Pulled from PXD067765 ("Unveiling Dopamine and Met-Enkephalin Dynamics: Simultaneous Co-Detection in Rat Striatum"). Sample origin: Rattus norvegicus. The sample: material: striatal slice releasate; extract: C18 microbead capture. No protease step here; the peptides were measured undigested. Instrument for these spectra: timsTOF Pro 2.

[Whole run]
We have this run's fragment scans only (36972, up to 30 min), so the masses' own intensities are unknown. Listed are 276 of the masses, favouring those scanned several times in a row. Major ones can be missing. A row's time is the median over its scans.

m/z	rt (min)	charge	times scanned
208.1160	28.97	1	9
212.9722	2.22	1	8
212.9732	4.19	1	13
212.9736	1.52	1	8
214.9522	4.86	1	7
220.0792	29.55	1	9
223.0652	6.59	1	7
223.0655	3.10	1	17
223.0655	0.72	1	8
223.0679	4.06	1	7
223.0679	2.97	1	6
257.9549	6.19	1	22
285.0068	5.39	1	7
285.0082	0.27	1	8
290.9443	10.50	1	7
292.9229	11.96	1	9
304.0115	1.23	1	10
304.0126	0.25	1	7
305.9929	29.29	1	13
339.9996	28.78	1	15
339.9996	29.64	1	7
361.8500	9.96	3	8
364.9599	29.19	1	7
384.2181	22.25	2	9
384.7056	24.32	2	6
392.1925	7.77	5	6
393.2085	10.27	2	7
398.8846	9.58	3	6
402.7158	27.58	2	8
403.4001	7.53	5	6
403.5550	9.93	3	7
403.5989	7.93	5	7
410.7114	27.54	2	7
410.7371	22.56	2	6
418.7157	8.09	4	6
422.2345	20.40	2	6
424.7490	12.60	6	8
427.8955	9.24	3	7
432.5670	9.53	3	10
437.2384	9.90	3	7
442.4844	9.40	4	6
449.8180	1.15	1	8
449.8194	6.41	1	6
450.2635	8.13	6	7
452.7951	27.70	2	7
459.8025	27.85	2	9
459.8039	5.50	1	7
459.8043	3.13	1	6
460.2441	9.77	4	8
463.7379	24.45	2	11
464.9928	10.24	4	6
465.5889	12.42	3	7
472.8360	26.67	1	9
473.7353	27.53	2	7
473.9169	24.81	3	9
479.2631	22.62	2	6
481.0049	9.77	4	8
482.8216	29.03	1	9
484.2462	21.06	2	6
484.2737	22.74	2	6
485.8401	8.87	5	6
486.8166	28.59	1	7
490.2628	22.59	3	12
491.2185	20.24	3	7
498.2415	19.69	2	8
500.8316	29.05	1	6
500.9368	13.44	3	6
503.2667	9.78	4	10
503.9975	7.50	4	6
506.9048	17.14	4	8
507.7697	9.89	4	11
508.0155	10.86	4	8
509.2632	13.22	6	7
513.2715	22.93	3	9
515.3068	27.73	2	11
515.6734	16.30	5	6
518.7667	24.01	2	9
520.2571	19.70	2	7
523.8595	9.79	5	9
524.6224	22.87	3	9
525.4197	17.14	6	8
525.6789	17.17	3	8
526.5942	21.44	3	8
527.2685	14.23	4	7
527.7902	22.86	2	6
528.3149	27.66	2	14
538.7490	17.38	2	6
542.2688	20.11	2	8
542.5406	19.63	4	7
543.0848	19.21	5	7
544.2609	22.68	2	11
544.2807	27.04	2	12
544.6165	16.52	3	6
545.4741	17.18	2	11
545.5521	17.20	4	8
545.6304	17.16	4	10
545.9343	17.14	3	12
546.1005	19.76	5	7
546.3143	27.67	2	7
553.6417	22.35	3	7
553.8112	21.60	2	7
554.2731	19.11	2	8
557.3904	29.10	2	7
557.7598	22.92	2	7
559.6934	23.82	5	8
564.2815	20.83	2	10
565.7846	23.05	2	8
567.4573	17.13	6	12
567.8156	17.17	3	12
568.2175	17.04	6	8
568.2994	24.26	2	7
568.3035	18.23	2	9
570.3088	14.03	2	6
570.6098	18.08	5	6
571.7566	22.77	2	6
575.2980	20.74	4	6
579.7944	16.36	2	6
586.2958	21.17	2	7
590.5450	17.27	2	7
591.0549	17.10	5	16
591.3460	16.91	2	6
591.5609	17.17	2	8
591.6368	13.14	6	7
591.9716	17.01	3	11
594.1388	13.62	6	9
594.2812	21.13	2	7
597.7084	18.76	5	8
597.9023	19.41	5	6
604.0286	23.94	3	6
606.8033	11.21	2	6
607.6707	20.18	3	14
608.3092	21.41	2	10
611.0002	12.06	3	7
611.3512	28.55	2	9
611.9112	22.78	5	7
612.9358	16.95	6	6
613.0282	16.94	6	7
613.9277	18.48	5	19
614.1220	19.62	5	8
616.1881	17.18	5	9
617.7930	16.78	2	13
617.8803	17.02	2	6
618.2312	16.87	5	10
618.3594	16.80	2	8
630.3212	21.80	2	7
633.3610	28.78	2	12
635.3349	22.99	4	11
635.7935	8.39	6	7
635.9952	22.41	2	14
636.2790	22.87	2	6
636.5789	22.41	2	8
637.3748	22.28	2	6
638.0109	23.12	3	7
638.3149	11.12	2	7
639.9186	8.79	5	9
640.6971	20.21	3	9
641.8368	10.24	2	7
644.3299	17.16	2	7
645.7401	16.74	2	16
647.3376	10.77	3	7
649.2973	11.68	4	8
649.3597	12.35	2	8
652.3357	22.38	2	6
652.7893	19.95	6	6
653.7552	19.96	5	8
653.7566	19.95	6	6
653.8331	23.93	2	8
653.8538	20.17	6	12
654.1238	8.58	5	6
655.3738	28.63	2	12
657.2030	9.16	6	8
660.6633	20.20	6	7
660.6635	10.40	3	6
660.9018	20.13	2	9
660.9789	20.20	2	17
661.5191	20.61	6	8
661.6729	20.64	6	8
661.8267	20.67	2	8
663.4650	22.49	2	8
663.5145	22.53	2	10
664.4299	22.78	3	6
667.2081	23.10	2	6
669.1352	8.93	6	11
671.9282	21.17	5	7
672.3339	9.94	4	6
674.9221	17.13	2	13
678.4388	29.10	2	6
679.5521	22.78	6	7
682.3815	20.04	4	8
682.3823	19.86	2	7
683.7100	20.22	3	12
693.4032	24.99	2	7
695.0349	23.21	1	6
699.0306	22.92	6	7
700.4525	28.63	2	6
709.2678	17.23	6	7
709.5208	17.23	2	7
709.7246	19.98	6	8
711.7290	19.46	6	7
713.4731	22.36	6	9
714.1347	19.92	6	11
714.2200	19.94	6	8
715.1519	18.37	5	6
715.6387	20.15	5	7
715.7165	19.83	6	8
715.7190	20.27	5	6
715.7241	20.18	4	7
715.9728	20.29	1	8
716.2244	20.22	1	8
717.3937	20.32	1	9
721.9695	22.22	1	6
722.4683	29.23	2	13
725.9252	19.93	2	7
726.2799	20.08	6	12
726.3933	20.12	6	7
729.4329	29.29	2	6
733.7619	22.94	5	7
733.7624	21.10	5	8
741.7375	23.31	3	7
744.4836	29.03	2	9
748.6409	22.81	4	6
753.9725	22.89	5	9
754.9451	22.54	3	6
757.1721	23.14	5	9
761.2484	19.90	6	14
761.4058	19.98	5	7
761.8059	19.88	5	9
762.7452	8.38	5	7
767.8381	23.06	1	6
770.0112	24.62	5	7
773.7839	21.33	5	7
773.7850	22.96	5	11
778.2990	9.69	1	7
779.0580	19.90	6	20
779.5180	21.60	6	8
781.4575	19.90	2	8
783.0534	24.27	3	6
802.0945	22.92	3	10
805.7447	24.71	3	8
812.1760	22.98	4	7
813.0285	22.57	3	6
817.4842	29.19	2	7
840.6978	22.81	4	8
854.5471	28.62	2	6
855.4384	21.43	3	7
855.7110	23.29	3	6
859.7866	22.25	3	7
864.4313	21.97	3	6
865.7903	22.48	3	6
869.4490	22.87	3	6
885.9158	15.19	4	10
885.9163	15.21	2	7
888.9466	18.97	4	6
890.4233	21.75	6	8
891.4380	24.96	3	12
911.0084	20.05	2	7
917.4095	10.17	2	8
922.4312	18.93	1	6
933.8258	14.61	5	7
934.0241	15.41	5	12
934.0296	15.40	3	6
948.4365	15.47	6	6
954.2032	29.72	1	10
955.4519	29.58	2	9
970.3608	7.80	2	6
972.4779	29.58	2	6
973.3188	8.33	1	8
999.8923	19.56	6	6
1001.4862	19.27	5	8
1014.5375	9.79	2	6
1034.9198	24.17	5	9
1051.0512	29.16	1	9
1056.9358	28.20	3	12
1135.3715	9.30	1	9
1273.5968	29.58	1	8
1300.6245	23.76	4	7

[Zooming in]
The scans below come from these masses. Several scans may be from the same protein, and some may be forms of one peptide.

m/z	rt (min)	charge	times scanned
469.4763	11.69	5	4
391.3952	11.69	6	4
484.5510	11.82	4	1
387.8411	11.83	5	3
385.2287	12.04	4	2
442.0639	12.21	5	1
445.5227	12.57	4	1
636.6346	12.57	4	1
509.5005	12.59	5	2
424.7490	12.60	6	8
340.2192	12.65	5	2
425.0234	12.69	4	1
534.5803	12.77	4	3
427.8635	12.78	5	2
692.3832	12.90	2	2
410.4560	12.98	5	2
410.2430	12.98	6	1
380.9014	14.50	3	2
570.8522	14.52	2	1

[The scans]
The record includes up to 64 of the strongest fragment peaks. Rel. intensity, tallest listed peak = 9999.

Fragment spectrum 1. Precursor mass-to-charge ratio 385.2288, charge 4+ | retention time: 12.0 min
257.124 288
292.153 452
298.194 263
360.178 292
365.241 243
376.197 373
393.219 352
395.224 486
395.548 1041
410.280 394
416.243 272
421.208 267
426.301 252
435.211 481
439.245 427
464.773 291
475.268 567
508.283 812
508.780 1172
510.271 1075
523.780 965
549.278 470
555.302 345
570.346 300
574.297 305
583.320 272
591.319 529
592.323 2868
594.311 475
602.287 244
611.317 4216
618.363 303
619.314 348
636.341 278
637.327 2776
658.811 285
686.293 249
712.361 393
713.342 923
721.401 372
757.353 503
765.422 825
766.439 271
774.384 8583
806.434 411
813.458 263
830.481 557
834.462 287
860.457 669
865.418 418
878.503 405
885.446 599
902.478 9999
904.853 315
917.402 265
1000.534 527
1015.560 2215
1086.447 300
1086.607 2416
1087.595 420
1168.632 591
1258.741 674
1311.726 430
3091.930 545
Proposed sequence: ILKPAIKYTRPTH
How sure: 99%
Protein: Microtubule-associated protein 2 (Map2, P15146)
Annotated peaks: 257.124 -> y2, 395.224 -> y10³⁺, 508.283 -> y8²⁺, 510.271 -> y4, 583.320 -> y10-H2O²⁺, 592.323 -> y10²⁺, 594.311 -> y5-NH3, 611.317 -> y5, 757.353 -> y6-NH3, 774.384 -> y6, 885.446 -> y7-NH3, 902.478 -> y7, 1015.560 -> y8, 1086.607 -> y9, 1087.595 -> y9 M+1, 1311.726 -> y11

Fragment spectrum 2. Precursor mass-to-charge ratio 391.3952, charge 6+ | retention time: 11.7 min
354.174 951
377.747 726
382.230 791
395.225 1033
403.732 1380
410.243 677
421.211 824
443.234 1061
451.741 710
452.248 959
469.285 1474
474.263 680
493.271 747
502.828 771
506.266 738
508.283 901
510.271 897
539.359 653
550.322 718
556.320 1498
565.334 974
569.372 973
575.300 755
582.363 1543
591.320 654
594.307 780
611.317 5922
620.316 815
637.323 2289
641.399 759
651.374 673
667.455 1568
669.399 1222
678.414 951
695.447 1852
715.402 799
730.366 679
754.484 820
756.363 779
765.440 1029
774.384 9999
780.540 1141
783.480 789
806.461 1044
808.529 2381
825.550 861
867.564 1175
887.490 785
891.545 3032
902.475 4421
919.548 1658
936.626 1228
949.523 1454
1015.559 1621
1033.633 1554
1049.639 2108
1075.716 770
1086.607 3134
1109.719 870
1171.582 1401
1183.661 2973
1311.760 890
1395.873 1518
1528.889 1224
Relative to scan 1, this peptide measures about 805.44 Da heavier. Recurring here: scan 1's y4, y5, y6, y7, y8, y8²⁺, y9 and y10³⁺.
Proposed sequence: HSPSRKLILKPAIKYTRPTH
How sure: 99%
Protein: Microtubule-associated protein 2 (Map2, P15146)
Annotated peaks: 354.174 -> y3, 395.225 -> y10³⁺, 403.732 -> b7²⁺, 421.211 -> int(YTR), 443.234 -> y7-NH3²⁺, 451.741 -> y7²⁺, 469.285 -> int(PSRK), 508.283 -> y8²⁺, 510.271 -> y4, 582.363 -> int(PSRKL), 594.307 -> y5-NH3, 611.317 -> y5, 695.447 -> int(PSRKLI), 756.363 -> y6-H2O, 774.384 -> y6, 806.461 -> b7, 891.545 -> a8, 902.475 -> y7, 919.548 -> b8, 1015.559 -> y8, 1086.607 -> y9, 1183.661 -> y10, 1311.760 -> y11

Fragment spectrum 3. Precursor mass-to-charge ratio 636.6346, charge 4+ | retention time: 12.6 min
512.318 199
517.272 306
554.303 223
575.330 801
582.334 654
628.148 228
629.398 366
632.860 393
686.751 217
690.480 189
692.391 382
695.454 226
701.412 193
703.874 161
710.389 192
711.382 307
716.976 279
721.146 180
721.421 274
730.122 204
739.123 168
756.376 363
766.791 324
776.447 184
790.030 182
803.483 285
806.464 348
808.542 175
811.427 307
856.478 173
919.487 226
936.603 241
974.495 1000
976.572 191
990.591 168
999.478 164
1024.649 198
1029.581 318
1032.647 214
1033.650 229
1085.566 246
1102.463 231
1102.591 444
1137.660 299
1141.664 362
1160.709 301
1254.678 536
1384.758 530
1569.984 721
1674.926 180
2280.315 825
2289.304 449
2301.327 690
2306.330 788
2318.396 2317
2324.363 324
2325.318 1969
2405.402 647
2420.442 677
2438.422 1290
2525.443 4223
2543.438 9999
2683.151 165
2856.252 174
Proposed sequence: HSPSRKLILKPAIKYTRPTHLS
How sure: 90%
Protein: Microtubule-associated protein 2 (Map2, P15146)
Annotated peaks: 554.303 -> y5, 629.398 -> b11²⁺, 692.391 -> y12²⁺, 695.454 -> int(PSRKLI), 710.389 -> y6, 721.421 -> b13²⁺, 730.122 -> b19³⁺, 806.464 -> b7, 811.427 -> y7, 974.495 -> y8, 1032.647 -> b9, 1033.650 -> b9 M+1, 1085.566 -> y9-NH3, 1102.591 -> y9, 1160.709 -> b10, 1569.984 -> b14, 2301.327 -> y20-H2O, 2325.318 -> b20, 2420.442 -> b21-H2O, 2438.422 -> b21

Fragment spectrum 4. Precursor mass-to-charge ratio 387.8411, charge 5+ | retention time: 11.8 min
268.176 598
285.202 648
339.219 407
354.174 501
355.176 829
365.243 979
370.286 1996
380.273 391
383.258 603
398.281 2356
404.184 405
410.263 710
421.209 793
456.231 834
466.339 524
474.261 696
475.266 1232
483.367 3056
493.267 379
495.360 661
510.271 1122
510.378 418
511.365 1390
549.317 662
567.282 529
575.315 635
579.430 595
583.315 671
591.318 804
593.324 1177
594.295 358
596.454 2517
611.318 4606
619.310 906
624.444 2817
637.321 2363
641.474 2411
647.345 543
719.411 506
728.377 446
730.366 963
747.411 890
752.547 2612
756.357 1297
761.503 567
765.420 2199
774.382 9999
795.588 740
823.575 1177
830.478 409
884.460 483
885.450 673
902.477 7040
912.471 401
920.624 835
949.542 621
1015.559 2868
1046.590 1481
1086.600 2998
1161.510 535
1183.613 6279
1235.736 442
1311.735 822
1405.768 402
Relative to scan 1, the neutral mass is about 397.28 Da heavier. The peaks in common include scan 1's y4, y5, y6, y7, y8, y9 and y11.
Proposed sequence: RKLILKPAIKYTRPTH
How sure: 99%
Protein: Microtubule-associated protein 2 (Map2, P15146)
Annotated peaks: 268.176 -> b2-NH3, 285.202 -> b2, 354.174 -> y3, 370.286 -> a3, 380.273 -> b3-H2O, 398.281 -> b3, 421.209 -> int(YTR), 483.367 -> a4, 510.271 -> y4, 511.365 -> b4, 583.315 -> y10-H2O²⁺, 594.295 -> y5-NH3, 596.454 -> a5, 611.318 -> y5, 624.444 -> b5, 752.547 -> b6, 756.357 -> y6-H2O, 774.382 -> y6, 884.460 -> y7-H2O, 885.450 -> y7-NH3, 902.477 -> y7, 920.624 -> b8, 1015.559 -> y8, 1086.600 -> y9, 1311.735 -> y11

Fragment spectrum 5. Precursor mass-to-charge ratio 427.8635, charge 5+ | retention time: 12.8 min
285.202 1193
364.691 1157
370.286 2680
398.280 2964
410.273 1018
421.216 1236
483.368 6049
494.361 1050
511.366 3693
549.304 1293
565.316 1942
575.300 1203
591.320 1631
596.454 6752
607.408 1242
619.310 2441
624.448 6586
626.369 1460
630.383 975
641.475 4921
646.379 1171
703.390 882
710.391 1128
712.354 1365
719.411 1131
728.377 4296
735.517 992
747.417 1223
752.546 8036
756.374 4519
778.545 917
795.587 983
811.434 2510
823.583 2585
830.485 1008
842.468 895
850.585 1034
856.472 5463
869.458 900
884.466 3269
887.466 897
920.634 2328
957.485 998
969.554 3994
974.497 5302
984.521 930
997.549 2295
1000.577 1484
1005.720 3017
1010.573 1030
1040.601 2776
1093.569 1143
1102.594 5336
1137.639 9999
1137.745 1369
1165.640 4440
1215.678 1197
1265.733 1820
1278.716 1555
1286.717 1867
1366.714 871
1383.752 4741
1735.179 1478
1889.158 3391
Compared with scan 4, this peptide measures about 200.11 Da heavier. Recurring here: that scan's b2, b3, b4, b5, b6 and b8. Moved by the same mass: that scan's y4 to 710.391 (y6 here), y5 to 811.434 (y7 here), y6 to 974.497 (y8 here), y7 to 1102.594 (y9 here), y8 to 1215.678 (y10 here).
Proposed sequence: RKLILKPAIKYTRPTHLS
How sure: 99%
Protein: Microtubule-associated protein 2 (Map2, P15146)
Annotated peaks: 285.202 -> b2, 370.286 -> a3, 398.280 -> b3, 410.273 -> int(LKPA), 421.216 -> int(YTR), 483.368 -> a4, 511.366 -> b4, 549.304 -> int(KYTR), 596.454 -> a5, 624.448 -> b5, 710.391 -> y6, 735.517 -> b6-NH3, 747.417 -> y13-H2O²⁺, 752.546 -> b6, 811.434 -> y7, 920.634 -> b8, 957.485 -> y8-NH3, 974.497 -> y8, 1102.594 -> y9, 1215.678 -> y10, 1286.717 -> y11, 1383.752 -> y12

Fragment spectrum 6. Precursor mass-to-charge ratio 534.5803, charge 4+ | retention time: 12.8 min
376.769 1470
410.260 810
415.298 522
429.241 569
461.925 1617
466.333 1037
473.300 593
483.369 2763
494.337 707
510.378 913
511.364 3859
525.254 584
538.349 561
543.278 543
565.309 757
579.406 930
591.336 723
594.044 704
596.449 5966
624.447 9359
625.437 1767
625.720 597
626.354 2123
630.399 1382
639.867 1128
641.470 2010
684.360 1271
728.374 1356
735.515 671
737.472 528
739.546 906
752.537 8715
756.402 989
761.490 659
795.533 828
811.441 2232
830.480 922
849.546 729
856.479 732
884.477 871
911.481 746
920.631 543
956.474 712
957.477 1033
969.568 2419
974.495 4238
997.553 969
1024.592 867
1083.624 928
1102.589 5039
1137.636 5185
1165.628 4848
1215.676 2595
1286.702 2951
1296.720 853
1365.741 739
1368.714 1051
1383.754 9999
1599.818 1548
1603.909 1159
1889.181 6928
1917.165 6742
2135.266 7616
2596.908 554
Same neutral mass as scan 5, at another charge and at about the same time. The peaks in common include that scan's b6, b8, y7, y8, y9, y10, y11 and y12.
Proposed sequence: RKLILKPAIKYTRPTHLS
How sure: 99%
Protein: Microtubule-associated protein 2 (Map2, P15146)
Annotated peaks: 376.769 -> b6²⁺, 461.925 -> y12³⁺, 483.369 -> a4, 494.337 -> b4-NH3, 511.364 -> b4, 543.278 -> y9-NH3²⁺, 594.044 -> b15³⁺, 596.449 -> a5, 624.447 -> b5, 735.515 -> b6-NH3, 752.537 -> b6, 811.441 -> y7, 920.631 -> b8, 956.474 -> y8-H2O, 957.477 -> y8-NH3, 974.495 -> y8, 1102.589 -> y9, 1215.676 -> y10, 1286.702 -> y11, 1365.741 -> y12-H2O, 1383.754 -> y12, 1889.181 -> a16, 1917.165 -> b16, 2135.266 -> precursor

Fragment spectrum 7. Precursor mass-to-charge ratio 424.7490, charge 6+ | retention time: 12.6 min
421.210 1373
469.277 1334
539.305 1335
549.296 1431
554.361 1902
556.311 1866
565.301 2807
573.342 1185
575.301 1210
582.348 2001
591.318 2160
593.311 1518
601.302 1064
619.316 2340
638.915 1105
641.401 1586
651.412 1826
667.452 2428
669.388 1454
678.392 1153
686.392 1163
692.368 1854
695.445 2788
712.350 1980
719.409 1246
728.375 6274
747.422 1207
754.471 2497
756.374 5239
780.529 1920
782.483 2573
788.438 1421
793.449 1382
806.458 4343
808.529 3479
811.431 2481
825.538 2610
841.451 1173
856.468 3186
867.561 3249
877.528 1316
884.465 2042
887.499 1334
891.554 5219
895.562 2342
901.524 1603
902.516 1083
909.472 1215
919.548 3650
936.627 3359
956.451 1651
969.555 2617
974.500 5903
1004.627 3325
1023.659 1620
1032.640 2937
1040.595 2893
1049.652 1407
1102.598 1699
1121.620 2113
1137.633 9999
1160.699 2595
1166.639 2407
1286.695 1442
Same neutral mass as scan 3, in a different charge state and at about the same time. The peaks in common include that scan's b7, b9, b10, y7, y8 and y9.
Proposed sequence: HSPSRKLILKPAIKYTRPTHLS
How sure: 90%
Protein: Microtubule-associated protein 2 (Map2, P15146)
Annotated peaks: 421.210 -> int(YTR), 565.301 -> b5, 573.342 -> int(PAIKY), 692.368 -> y12²⁺, 695.445 -> int(PSRKLI), 747.422 -> y13-H2O²⁺, 788.438 -> b7-H2O, 793.449 -> y7-H2O, 806.458 -> b7, 811.431 -> y7, 891.554 -> a8, 901.524 -> b8-H2O, 902.516 -> b8-NH3, 919.548 -> b8, 956.451 -> y8-H2O, 974.500 -> y8, 1004.627 -> a9, 1032.640 -> b9, 1102.598 -> y9, 1160.699 -> b10, 1286.695 -> y11

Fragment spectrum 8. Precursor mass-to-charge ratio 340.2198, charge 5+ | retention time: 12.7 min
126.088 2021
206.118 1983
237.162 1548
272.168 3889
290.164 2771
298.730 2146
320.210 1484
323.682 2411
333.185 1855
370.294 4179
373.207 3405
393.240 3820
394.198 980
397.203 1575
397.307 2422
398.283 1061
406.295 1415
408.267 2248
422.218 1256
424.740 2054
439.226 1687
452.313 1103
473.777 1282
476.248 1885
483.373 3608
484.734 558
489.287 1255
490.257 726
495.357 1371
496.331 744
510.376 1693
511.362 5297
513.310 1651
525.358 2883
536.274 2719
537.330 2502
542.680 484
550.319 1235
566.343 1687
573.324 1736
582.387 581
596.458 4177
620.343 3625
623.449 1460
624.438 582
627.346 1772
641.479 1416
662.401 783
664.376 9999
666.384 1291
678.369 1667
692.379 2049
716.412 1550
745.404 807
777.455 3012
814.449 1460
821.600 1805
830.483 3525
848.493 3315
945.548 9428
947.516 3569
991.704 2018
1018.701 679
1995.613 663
Compared with scan 4, this peptide measures about 238.11 Da lighter. Shared peaks include that scan's b3, b4 and b5. Shifted by that mass: that scan's y4 to 272.168 (y2 here), y5 to 373.207 (y3 here), y6 to 536.274 (y4 here), y7 to 664.376 (y5 here), y8 to 777.455 (y6 here).
Proposed sequence: RKLILKPAIKYTRP
How sure: 99%
Protein: Microtubule-associated protein 2 (Map2, P15146)
Annotated peaks: 272.168 -> y2, 323.682 -> y5-H2O²⁺, 370.294 -> a3, 373.207 -> y3, 398.283 -> b3, 424.740 -> y7²⁺, 452.313 -> b8-NH3²⁺, 483.373 -> a4, 511.362 -> b4, 536.274 -> y4, 537.330 -> y9²⁺, 573.324 -> int(PAIKY), 596.458 -> a5, 624.438 -> b5, 664.376 -> y5, 777.455 -> y6, 830.483 -> y7-H2O, 848.493 -> y7, 945.548 -> y8

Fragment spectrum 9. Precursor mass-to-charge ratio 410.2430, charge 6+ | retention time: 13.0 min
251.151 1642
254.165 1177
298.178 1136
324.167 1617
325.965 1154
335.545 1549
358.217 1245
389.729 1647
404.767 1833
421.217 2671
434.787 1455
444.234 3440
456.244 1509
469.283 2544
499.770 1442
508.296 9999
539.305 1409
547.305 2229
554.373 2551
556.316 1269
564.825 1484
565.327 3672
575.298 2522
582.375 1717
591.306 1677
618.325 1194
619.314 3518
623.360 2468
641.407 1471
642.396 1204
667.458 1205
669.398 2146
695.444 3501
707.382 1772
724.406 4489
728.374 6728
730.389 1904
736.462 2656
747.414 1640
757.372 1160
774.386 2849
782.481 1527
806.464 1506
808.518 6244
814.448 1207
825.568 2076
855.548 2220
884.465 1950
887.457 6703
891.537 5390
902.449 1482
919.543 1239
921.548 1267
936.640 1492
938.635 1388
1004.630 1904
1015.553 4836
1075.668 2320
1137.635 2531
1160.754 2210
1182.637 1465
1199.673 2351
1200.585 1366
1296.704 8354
Compared with scan 7, this peptide measures about 87.04 Da lighter. Shared peaks include that scan's b7 and b8. Shifted by that mass: scan 7's y7 to 724.406 (y6 here), y8 to 887.457 (y7 here), y9 to 1015.553 (y8 here), y11 to 1199.673 (y10 here).
Proposed sequence: HSPSRKLILKPAIKYTRPTHL
How sure: 90%
Protein: Microtubule-associated protein 2 (Map2, P15146)
Annotated peaks: 251.151 -> y2-H2O, 421.217 -> int(YTR), 444.234 -> y7²⁺, 469.283 -> int(PSRK), 499.770 -> y8-NH3²⁺, 508.296 -> y8²⁺, 556.316 -> y9-NH3²⁺, 564.825 -> y9²⁺, 582.375 -> int(PSRKL), 623.360 -> y5, 695.444 -> int(PSRKLI), 707.382 -> y6-NH3, 724.406 -> y6, 806.464 -> b7, 887.457 -> y7, 891.537 -> a8, 919.543 -> b8, 1015.553 -> y8, 1160.754 -> b10, 1182.637 -> y10-NH3, 1199.673 -> y10, 1296.704 -> y11

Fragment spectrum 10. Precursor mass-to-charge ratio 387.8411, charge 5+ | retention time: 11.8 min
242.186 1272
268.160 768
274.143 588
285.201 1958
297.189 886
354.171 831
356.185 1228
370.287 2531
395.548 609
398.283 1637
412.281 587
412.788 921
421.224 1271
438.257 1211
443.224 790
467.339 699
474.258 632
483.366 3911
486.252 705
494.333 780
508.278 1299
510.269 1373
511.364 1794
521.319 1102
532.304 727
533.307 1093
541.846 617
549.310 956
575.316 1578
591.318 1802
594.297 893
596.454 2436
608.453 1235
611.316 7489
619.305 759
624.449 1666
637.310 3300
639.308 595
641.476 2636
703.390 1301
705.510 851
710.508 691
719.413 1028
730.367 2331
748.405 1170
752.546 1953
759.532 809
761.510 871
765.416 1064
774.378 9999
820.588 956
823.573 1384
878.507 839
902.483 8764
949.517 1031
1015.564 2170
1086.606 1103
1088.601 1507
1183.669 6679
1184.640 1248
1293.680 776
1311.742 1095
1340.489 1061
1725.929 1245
The same precursor as scan 4 and at about the same time. The peaks in common include that scan's y3, y4, y5, y6, y7, y8, y9 and y11.
Proposed sequence: RKLILKPAIKYTRPTH
How sure: 99%
Protein: Microtubule-associated protein 2 (Map2, P15146)
Annotated peaks: 242.186 -> int(KL), 285.201 -> b2, 297.189 -> int(KPA), 354.171 -> y3, 370.287 -> a3, 398.283 -> b3, 443.224 -> y7-NH3²⁺, 483.366 -> a4, 494.333 -> b4-NH3, 508.278 -> y8²⁺, 510.269 -> y4, 511.364 -> b4, 549.310 -> int(KYTR), 594.297 -> y5-NH3, 596.454 -> a5, 611.316 -> y5, 624.449 -> b5, 752.546 -> b6, 774.378 -> y6, 902.483 -> y7, 1015.564 -> y8, 1086.606 -> y9, 1183.669 -> y10, 1311.742 -> y11

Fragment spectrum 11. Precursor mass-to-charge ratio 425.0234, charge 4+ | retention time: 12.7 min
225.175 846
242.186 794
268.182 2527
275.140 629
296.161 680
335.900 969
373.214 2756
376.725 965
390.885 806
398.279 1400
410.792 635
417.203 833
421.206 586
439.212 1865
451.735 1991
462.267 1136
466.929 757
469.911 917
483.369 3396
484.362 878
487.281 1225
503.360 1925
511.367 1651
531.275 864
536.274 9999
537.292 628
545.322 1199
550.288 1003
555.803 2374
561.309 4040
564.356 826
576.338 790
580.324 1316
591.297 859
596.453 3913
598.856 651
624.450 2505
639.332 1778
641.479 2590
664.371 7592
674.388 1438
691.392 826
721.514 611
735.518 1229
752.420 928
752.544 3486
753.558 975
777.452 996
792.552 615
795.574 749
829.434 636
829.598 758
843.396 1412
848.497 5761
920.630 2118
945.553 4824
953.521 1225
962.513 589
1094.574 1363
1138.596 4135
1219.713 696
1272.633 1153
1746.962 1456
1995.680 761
The same neutral mass as scan 8, at another charge and at about the same time. Recurring here: that scan's b4, b5, y3, y4, y5, y6, y7 and y8.
Proposed sequence: RKLILKPAIKYTRP
How sure: 99%
Protein: Microtubule-associated protein 2 (Map2, P15146)
Annotated peaks: 242.186 -> int(KL), 373.214 -> y3, 398.279 -> b3, 483.369 -> a4, 511.367 -> b4, 536.274 -> y4, 596.453 -> a5, 624.450 -> b5, 664.371 -> y5, 674.388 -> int(PAIKYT), 735.518 -> b6-NH3, 752.544 -> b6, 753.558 -> b6 M+1, 777.452 -> y6, 848.497 -> y7, 920.630 -> b8, 945.553 -> y8

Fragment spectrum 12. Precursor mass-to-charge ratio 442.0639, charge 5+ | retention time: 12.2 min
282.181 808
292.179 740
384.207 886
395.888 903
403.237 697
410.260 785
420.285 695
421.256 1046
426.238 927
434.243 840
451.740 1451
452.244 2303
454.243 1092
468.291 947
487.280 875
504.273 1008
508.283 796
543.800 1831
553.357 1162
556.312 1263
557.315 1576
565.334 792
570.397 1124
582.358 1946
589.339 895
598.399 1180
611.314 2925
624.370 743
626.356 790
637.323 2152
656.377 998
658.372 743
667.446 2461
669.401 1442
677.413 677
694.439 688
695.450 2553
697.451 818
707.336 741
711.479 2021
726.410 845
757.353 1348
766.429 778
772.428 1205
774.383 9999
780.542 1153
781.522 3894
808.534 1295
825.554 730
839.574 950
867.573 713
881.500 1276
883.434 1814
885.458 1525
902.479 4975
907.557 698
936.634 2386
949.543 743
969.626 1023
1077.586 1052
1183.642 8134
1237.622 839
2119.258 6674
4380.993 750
Against scan 2, the neutral mass is about 137.04 Da lighter. Shared peaks include that scan's y5, y6, y7, y7²⁺, y8²⁺ and y10. Moved by the same mass: that scan's b7 to 669.401 (b6 here).
Proposed sequence: SPSRKLILKPAIKYTRPTH
How sure: 99%
Protein: Microtubule-associated protein 2 (Map2, P15146)
Annotated peaks: 282.181 -> int(PAI), 451.740 -> y7²⁺, 508.283 -> y8²⁺, 543.800 -> y9²⁺, 556.312 -> b5, 582.358 -> int(PSRKL), 611.314 -> y5, 656.377 -> y11²⁺, 669.401 -> b6, 695.450 -> int(PSRKLI), 757.353 -> y6-NH3, 774.383 -> y6, 885.458 -> y7-NH3, 902.479 -> y7, 1183.642 -> y10, 2119.258 -> y18

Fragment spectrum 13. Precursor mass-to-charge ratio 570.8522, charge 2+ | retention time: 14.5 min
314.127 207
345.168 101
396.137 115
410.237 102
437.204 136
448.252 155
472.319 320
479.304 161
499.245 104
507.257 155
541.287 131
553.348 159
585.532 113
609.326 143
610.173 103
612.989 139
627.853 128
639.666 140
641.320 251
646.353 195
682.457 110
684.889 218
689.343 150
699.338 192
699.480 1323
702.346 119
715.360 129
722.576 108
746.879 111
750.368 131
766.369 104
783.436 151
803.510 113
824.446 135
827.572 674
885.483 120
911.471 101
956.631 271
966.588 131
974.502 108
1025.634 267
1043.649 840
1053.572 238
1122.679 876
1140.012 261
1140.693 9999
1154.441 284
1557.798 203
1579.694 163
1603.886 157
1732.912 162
Proposed sequence: PSEKKVAIIR
How sure: 98%
Protein: Microtubule-associated protein 2 (Map2, P15146)
Annotated peaks: 314.127 -> b3, 472.319 -> y4, 682.457 -> y6-NH3, 699.480 -> y6, 827.572 -> y7, 966.588 -> b9, 1025.634 -> y9-H2O, 1043.649 -> y9, 1140.693 -> precursor

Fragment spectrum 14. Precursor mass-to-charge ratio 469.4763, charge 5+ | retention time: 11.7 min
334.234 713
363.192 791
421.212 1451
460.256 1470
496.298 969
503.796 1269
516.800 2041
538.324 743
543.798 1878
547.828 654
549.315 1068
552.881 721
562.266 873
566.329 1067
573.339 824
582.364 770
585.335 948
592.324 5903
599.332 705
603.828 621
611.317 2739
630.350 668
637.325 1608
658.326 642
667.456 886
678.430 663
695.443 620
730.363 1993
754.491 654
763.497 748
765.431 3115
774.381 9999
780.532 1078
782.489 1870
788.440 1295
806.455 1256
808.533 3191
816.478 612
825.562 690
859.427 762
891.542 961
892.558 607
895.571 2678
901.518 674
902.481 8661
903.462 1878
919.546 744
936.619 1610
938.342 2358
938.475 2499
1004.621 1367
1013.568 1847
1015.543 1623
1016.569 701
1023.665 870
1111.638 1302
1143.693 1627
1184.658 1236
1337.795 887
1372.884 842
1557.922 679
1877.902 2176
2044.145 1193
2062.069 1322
Same neutral mass as scan 2, in a different charge state and at about the same time. The peaks in common include scan 2's b7, b8, y5, y6, y7 and y8.
Proposed sequence: HSPSRKLILKPAIKYTRPTH
How sure: 90%
Protein: Microtubule-associated protein 2 (Map2, P15146)
Annotated peaks: 421.212 -> int(YTR), 516.800 -> b9²⁺, 543.798 -> y9²⁺, 573.339 -> int(PAIKY), 582.364 -> int(PSRKL), 592.324 -> y10²⁺, 611.317 -> y5, 695.443 -> int(PSRKLI), 774.381 -> y6, 788.440 -> b7-H2O, 806.455 -> b7, 891.542 -> a8, 892.558 -> a8 M+1, 901.518 -> b8-H2O, 902.481 -> y7, 919.546 -> b8, 1015.543 -> y8, 1143.693 -> b10-NH3

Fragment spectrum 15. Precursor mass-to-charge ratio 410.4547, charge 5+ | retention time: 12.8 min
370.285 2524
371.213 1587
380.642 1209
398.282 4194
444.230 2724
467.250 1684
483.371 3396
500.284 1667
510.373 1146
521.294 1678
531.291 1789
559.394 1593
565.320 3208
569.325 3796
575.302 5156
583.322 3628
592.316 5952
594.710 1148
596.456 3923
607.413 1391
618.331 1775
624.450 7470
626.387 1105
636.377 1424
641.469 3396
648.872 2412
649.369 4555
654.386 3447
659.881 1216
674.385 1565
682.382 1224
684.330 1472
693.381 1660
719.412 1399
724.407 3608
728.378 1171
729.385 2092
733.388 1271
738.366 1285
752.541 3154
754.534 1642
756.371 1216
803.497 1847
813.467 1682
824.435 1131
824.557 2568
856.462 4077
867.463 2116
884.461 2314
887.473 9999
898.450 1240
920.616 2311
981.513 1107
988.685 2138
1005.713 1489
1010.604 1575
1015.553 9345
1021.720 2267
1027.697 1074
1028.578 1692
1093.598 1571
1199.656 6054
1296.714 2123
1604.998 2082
Against scan 5, the neutral mass is about 87.04 Da lighter. The peaks in common include that scan's b3, b5, b6 and b8. Shifted by that mass: that scan's y7 to 724.407 (y6 here), y8 to 887.473 (y7 here), y9 to 1015.553 (y8 here), y11 to 1199.656 (y10 here), y12 to 1296.714 (y11 here).
Proposed sequence: RKLILKPAIKYTRPTHL
How sure: 99%
Protein: Microtubule-associated protein 2 (Map2, P15146)
Annotated peaks: 370.285 -> a3, 398.282 -> b3, 444.230 -> y7²⁺, 467.250 -> y4, 596.456 -> a5, 607.413 -> b5-NH3, 624.450 -> b5, 648.872 -> y11²⁺, 674.385 -> int(PAIKYT), 724.407 -> y6, 752.541 -> b6, 887.473 -> y7, 920.616 -> b8, 1015.553 -> y8, 1199.656 -> y10, 1296.714 -> y11

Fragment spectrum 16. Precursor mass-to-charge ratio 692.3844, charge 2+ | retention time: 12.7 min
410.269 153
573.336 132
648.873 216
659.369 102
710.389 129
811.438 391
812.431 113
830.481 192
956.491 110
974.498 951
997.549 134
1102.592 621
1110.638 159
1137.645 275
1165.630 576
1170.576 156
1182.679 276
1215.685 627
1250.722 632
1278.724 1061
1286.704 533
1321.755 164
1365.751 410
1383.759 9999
Against scan 5, the neutral mass is about 751.53 Da lighter. The peaks in common include scan 5's y6, y7, y8, y9, y10 and y11.
Proposed sequence: PAIKYTRPTHLS
How sure: 99%
Protein: Microtubule-associated protein 2 (Map2, P15146)
Annotated peaks: 410.269 -> b4, 573.336 -> b5, 710.389 -> y6, 811.438 -> y7, 812.431 -> y7 M+1, 830.481 -> b7, 956.491 -> y8-H2O, 974.498 -> y8, 1102.592 -> y9, 1137.645 -> a10, 1165.630 -> b10, 1215.685 -> y10, 1250.722 -> a11, 1278.724 -> b11, 1286.704 -> y11, 1383.759 -> precursor

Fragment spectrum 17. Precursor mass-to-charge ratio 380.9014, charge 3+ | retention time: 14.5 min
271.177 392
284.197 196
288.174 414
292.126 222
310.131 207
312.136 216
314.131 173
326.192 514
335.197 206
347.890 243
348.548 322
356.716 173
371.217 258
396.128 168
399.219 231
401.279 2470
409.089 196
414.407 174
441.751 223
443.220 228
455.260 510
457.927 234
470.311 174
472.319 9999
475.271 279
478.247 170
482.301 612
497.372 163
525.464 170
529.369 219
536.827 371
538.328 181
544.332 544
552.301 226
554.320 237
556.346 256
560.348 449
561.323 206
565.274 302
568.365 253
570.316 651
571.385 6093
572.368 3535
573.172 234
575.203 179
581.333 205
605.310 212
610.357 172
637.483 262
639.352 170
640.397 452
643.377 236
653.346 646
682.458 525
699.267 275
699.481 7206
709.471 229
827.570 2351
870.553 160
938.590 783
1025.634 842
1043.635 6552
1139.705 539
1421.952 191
The same neutral mass as scan 13, at another charge and at about the same time. Recurring here: scan 13's b3, y4, y6, y7 and y9.
Proposed sequence: PSEKKVAIIR
How sure: 95%
Protein: Microtubule-associated protein 2 (Map2, P15146)
Annotated peaks: 271.177 -> y2-NH3, 284.197 -> int(VAI), 314.131 -> b3, 326.192 -> b6-H2O²⁺, 335.197 -> b6²⁺, 348.548 -> y9³⁺, 401.279 -> y3, 472.319 -> y4, 552.301 -> b5-H2O, 570.316 -> b5, 571.385 -> y5, 682.458 -> y6-NH3, 699.481 -> y6, 827.570 -> y7, 938.590 -> y8-H2O, 1025.634 -> y9-H2O, 1043.635 -> y9

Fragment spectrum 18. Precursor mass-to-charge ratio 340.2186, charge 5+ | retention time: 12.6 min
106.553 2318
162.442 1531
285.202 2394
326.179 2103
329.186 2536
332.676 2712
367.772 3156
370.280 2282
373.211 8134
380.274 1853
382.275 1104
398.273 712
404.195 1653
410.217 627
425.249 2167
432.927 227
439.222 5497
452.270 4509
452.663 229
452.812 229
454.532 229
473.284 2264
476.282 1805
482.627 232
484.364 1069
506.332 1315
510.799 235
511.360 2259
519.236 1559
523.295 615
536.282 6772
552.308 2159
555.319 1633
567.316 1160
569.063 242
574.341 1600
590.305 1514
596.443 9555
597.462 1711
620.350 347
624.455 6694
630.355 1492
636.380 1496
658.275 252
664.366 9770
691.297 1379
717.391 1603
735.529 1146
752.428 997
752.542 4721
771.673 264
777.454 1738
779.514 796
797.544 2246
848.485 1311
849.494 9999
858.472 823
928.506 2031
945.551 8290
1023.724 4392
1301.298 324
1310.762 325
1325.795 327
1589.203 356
Same precursor as scan 8 and at about the same time. Shared peaks include that scan's b3, b4, y3, y4, y5, y6, y7 and y8.
Proposed sequence: RKLILKPAIKYTRP
How sure: 99%
Protein: Microtubule-associated protein 2 (Map2, P15146)
Annotated peaks: 285.202 -> b2, 332.676 -> y5²⁺, 367.772 -> b6-H2O²⁺, 370.280 -> a3, 373.211 -> y3, 380.274 -> b3-H2O, 398.273 -> b3, 473.284 -> y8²⁺, 476.282 -> int(AIKY), 511.360 -> b4, 519.236 -> y4-NH3, 536.282 -> y4, 624.455 -> b5, 664.366 -> y5, 735.529 -> b6-NH3, 752.542 -> b6, 777.454 -> y6, 848.485 -> y7, 928.506 -> y8-NH3, 945.551 -> y8

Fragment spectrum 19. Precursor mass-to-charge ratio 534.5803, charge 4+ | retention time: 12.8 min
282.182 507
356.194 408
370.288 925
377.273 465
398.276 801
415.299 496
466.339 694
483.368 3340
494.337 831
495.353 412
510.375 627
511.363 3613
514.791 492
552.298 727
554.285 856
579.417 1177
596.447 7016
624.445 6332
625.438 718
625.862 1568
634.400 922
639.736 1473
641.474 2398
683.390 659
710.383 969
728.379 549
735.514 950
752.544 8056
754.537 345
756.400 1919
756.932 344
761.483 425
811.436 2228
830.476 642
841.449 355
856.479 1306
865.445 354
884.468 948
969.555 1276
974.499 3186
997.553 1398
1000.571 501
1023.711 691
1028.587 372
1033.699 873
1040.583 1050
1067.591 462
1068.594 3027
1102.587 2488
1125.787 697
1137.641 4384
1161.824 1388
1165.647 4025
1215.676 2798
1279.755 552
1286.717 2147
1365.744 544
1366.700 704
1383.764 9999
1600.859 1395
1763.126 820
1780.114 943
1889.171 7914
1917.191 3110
The same precursor as scan 6 and at about the same time. The peaks in common include that scan's b6, b16, y7, y8, y9, y10, y11 and y12.
Proposed sequence: RKLILKPAIKYTRPTHLS
How sure: 99%
Protein: Microtubule-associated protein 2 (Map2, P15146)
Annotated peaks: 282.182 -> int(PAI), 356.194 -> y3, 370.288 -> a3, 398.276 -> b3, 483.368 -> a4, 494.337 -> b4-NH3, 511.363 -> b4, 554.285 -> y5, 596.447 -> a5, 624.445 -> b5, 625.438 -> b5 M+1, 639.736 -> b16³⁺, 683.390 -> y12-H2O²⁺, 710.383 -> y6, 735.514 -> b6-NH3, 752.544 -> b6, 811.436 -> y7, 974.499 -> y8, 1033.699 -> b9, 1102.587 -> y9, 1161.824 -> b10, 1215.676 -> y10, 1286.717 -> y11, 1365.744 -> y12-H2O, 1366.700 -> y12-NH3, 1383.764 -> y12, 1763.126 -> b15-NH3, 1780.114 -> b15, 1889.171 -> a16, 1917.191 -> b16

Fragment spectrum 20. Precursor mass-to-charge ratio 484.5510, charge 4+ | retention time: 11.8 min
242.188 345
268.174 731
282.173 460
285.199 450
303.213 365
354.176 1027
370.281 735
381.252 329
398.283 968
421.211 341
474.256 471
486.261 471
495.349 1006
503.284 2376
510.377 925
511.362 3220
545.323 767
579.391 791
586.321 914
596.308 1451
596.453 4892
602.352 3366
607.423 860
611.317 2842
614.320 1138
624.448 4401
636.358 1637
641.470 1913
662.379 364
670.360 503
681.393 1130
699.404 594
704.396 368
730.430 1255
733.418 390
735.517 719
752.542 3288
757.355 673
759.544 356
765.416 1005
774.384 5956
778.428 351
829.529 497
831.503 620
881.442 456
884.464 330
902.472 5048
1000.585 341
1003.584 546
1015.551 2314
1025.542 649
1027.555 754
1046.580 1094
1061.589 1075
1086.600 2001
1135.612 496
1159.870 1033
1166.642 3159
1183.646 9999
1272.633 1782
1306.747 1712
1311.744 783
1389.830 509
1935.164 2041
Same neutral mass as scan 4, in a different charge state and at about the same time. The peaks in common include scan 4's b6, y3, y5, y6, y7, y8, y9 and y11.
Proposed sequence: RKLILKPAIKYTRPTH
How sure: 99%
Protein: Microtubule-associated protein 2 (Map2, P15146)
Annotated peaks: 242.188 -> int(KL), 268.174 -> b2-NH3, 282.173 -> int(PAI), 285.199 -> b2, 354.176 -> y3, 370.281 -> a3, 381.252 -> b3-NH3, 398.283 -> b3, 421.211 -> int(YTR), 511.362 -> b4, 596.453 -> a5, 607.423 -> b5-NH3, 611.317 -> y5, 624.448 -> b5, 704.396 -> y12-NH3²⁺, 735.517 -> b6-NH3, 752.542 -> b6, 757.355 -> y6-NH3, 774.384 -> y6, 831.503 -> b14-NH3²⁺, 884.464 -> y7-H2O, 902.472 -> y7, 1015.551 -> y8, 1086.600 -> y9, 1166.642 -> y10-NH3, 1183.646 -> y10, 1311.744 -> y11, 1935.164 -> precursor

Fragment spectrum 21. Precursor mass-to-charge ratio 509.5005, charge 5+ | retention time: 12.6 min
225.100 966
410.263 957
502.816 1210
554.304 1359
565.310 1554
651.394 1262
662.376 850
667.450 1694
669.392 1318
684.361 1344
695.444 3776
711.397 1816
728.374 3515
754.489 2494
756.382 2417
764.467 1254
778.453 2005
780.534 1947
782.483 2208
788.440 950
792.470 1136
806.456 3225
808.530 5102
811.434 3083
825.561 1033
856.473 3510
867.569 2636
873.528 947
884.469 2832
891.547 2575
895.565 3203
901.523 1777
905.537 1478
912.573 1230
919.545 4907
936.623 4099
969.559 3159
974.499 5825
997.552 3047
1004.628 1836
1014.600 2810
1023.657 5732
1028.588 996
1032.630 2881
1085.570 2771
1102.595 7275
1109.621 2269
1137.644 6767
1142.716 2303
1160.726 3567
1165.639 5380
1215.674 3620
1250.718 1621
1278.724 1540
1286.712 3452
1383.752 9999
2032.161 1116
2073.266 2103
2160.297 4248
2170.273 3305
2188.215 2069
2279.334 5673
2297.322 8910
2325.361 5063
The same neutral mass as scan 7, in a different charge state and at about the same time. Shared peaks include that scan's b7, b8, b9, y7, y8, y9 and y11.
Proposed sequence: HSPSRKLILKPAIKYTRPTHLS
How sure: 99%
Protein: Microtubule-associated protein 2 (Map2, P15146)
Annotated peaks: 225.100 -> b2, 554.304 -> y5, 695.444 -> int(PSRKLI), 788.440 -> b7-H2O, 806.456 -> b7, 811.434 -> y7, 891.547 -> a8, 901.523 -> b8-H2O, 919.545 -> b8, 974.499 -> y8, 1004.628 -> a9, 1014.600 -> b9-H2O, 1032.630 -> b9, 1085.570 -> y9-NH3, 1102.595 -> y9, 1142.716 -> b10-H2O, 1160.726 -> b10, 1215.674 -> y10, 1286.712 -> y11, 1383.752 -> y12, 2170.273 -> b19-H2O, 2325.361 -> b20

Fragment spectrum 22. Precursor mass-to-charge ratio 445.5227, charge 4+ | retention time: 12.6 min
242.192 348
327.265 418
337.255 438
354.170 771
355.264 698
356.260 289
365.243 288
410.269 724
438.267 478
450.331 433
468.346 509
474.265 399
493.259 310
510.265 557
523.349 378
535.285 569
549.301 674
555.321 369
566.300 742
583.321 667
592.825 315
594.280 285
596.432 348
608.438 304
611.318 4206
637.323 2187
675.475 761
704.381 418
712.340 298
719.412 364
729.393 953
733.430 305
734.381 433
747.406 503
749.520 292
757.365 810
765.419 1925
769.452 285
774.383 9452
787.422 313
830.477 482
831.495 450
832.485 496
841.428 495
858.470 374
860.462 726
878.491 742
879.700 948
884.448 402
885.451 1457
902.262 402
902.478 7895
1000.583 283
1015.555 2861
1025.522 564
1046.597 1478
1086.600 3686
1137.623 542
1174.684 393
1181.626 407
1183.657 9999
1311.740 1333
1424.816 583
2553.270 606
Relative to scan 4, the neutral mass is about 156.11 Da lighter. Recurring here: scan 4's y3, y4, y5, y6, y7, y8, y9 and y11. Moved by the same mass: that scan's b4 to 355.264 (b3 here), b5 to 468.346 (b4 here), b6 to 596.432 (b5 here).
Proposed sequence: KLILKPAIKYTRPTH
How sure: 99%
Protein: Microtubule-associated protein 2 (Map2, P15146)
Annotated peaks: 327.265 -> a3, 337.255 -> b3-H2O, 354.170 -> y3, 355.264 -> b3, 410.269 -> int(LKPA), 450.331 -> b4-H2O, 468.346 -> b4, 493.259 -> y4-NH3, 510.265 -> y4, 535.285 -> y9-NH3²⁺, 549.301 -> int(KYTR), 583.321 -> y10-H2O²⁺, 594.280 -> y5-NH3, 596.432 -> b5, 611.318 -> y5, 675.475 -> b6-H2O, 704.381 -> y12-NH3²⁺, 757.365 -> y6-NH3, 769.452 -> y13²⁺, 774.383 -> y6, 884.448 -> y7-H2O, 885.451 -> y7-NH3, 902.478 -> y7, 1015.555 -> y8, 1086.600 -> y9, 1183.657 -> y10, 1311.740 -> y11, 1424.816 -> y12

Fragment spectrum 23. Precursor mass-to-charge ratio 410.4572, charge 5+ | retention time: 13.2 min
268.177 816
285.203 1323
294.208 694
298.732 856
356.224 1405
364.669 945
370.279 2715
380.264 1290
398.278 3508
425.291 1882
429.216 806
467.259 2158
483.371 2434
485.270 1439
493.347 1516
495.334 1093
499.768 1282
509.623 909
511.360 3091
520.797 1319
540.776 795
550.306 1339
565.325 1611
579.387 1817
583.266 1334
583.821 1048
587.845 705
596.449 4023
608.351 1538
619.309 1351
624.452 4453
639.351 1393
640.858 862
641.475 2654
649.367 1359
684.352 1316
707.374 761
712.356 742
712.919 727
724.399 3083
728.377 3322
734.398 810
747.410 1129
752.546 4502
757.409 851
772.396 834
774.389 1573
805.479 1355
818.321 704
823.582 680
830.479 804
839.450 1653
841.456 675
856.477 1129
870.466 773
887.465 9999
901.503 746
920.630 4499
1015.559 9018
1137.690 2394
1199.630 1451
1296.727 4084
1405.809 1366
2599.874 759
Same precursor as scan 15 and at about the same time. Shared peaks include that scan's b5, b6, b8, y4, y6, y7, y8 and y11.
Proposed sequence: RKLILKPAIKYTRPTHL
How sure: 99%
Protein: Microtubule-associated protein 2 (Map2, P15146)
Annotated peaks: 268.177 -> b2-NH3, 285.203 -> b2, 370.279 -> a3, 380.264 -> b3-H2O, 398.278 -> b3, 425.291 -> b7²⁺, 467.259 -> y4, 483.371 -> a4, 493.347 -> b4-H2O, 499.768 -> y8-NH3²⁺, 511.360 -> b4, 596.449 -> a5, 624.452 -> b5, 707.374 -> y6-NH3, 712.919 -> y12²⁺, 724.399 -> y6, 752.546 -> b6, 887.465 -> y7, 920.630 -> b8, 1015.559 -> y8, 1296.727 -> y11

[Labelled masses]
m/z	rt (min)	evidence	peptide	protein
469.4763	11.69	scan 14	HSPSRKLILKPAIKYTRPTH	Map2
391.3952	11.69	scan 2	HSPSRKLILKPAIKYTRPTH	Map2
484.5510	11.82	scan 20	RKLILKPAIKYTRPTH	Map2
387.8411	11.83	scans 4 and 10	RKLILKPAIKYTRPTH	Map2
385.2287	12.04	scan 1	ILKPAIKYTRPTH	Map2
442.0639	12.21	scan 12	SPSRKLILKPAIKYTRPTH	Map2
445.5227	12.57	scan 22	KLILKPAIKYTRPTH	Map2
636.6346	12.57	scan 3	HSPSRKLILKPAIKYTRPTHLS	Map2
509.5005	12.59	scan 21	HSPSRKLILKPAIKYTRPTHLS	Map2
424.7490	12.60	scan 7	HSPSRKLILKPAIKYTRPTHLS	Map2
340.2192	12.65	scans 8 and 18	RKLILKPAIKYTRP	Map2
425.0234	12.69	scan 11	RKLILKPAIKYTRP	Map2
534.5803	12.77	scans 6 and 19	RKLILKPAIKYTRPTHLS	Map2
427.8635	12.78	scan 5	RKLILKPAIKYTRPTHLS	Map2
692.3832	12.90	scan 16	PAIKYTRPTHLS	Map2
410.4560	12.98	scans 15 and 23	RKLILKPAIKYTRPTHL	Map2
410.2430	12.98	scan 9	HSPSRKLILKPAIKYTRPTHL	Map2
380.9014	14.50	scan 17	PSEKKVAIIR	Map2
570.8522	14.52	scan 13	PSEKKVAIIR	Map2

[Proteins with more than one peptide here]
- Scans 1, 2, 3, 4, 5, 6, 7, 8, 9, 10, 11, 12, 13, 14, 15, 16, 17, 18, 19, 20, 21, 22 and 23: 12 peptides of Microtubule-associated protein 2 (Map2, P15146). These scans cover residues 1486-1507 and 1642-1651 of its 1861 residues.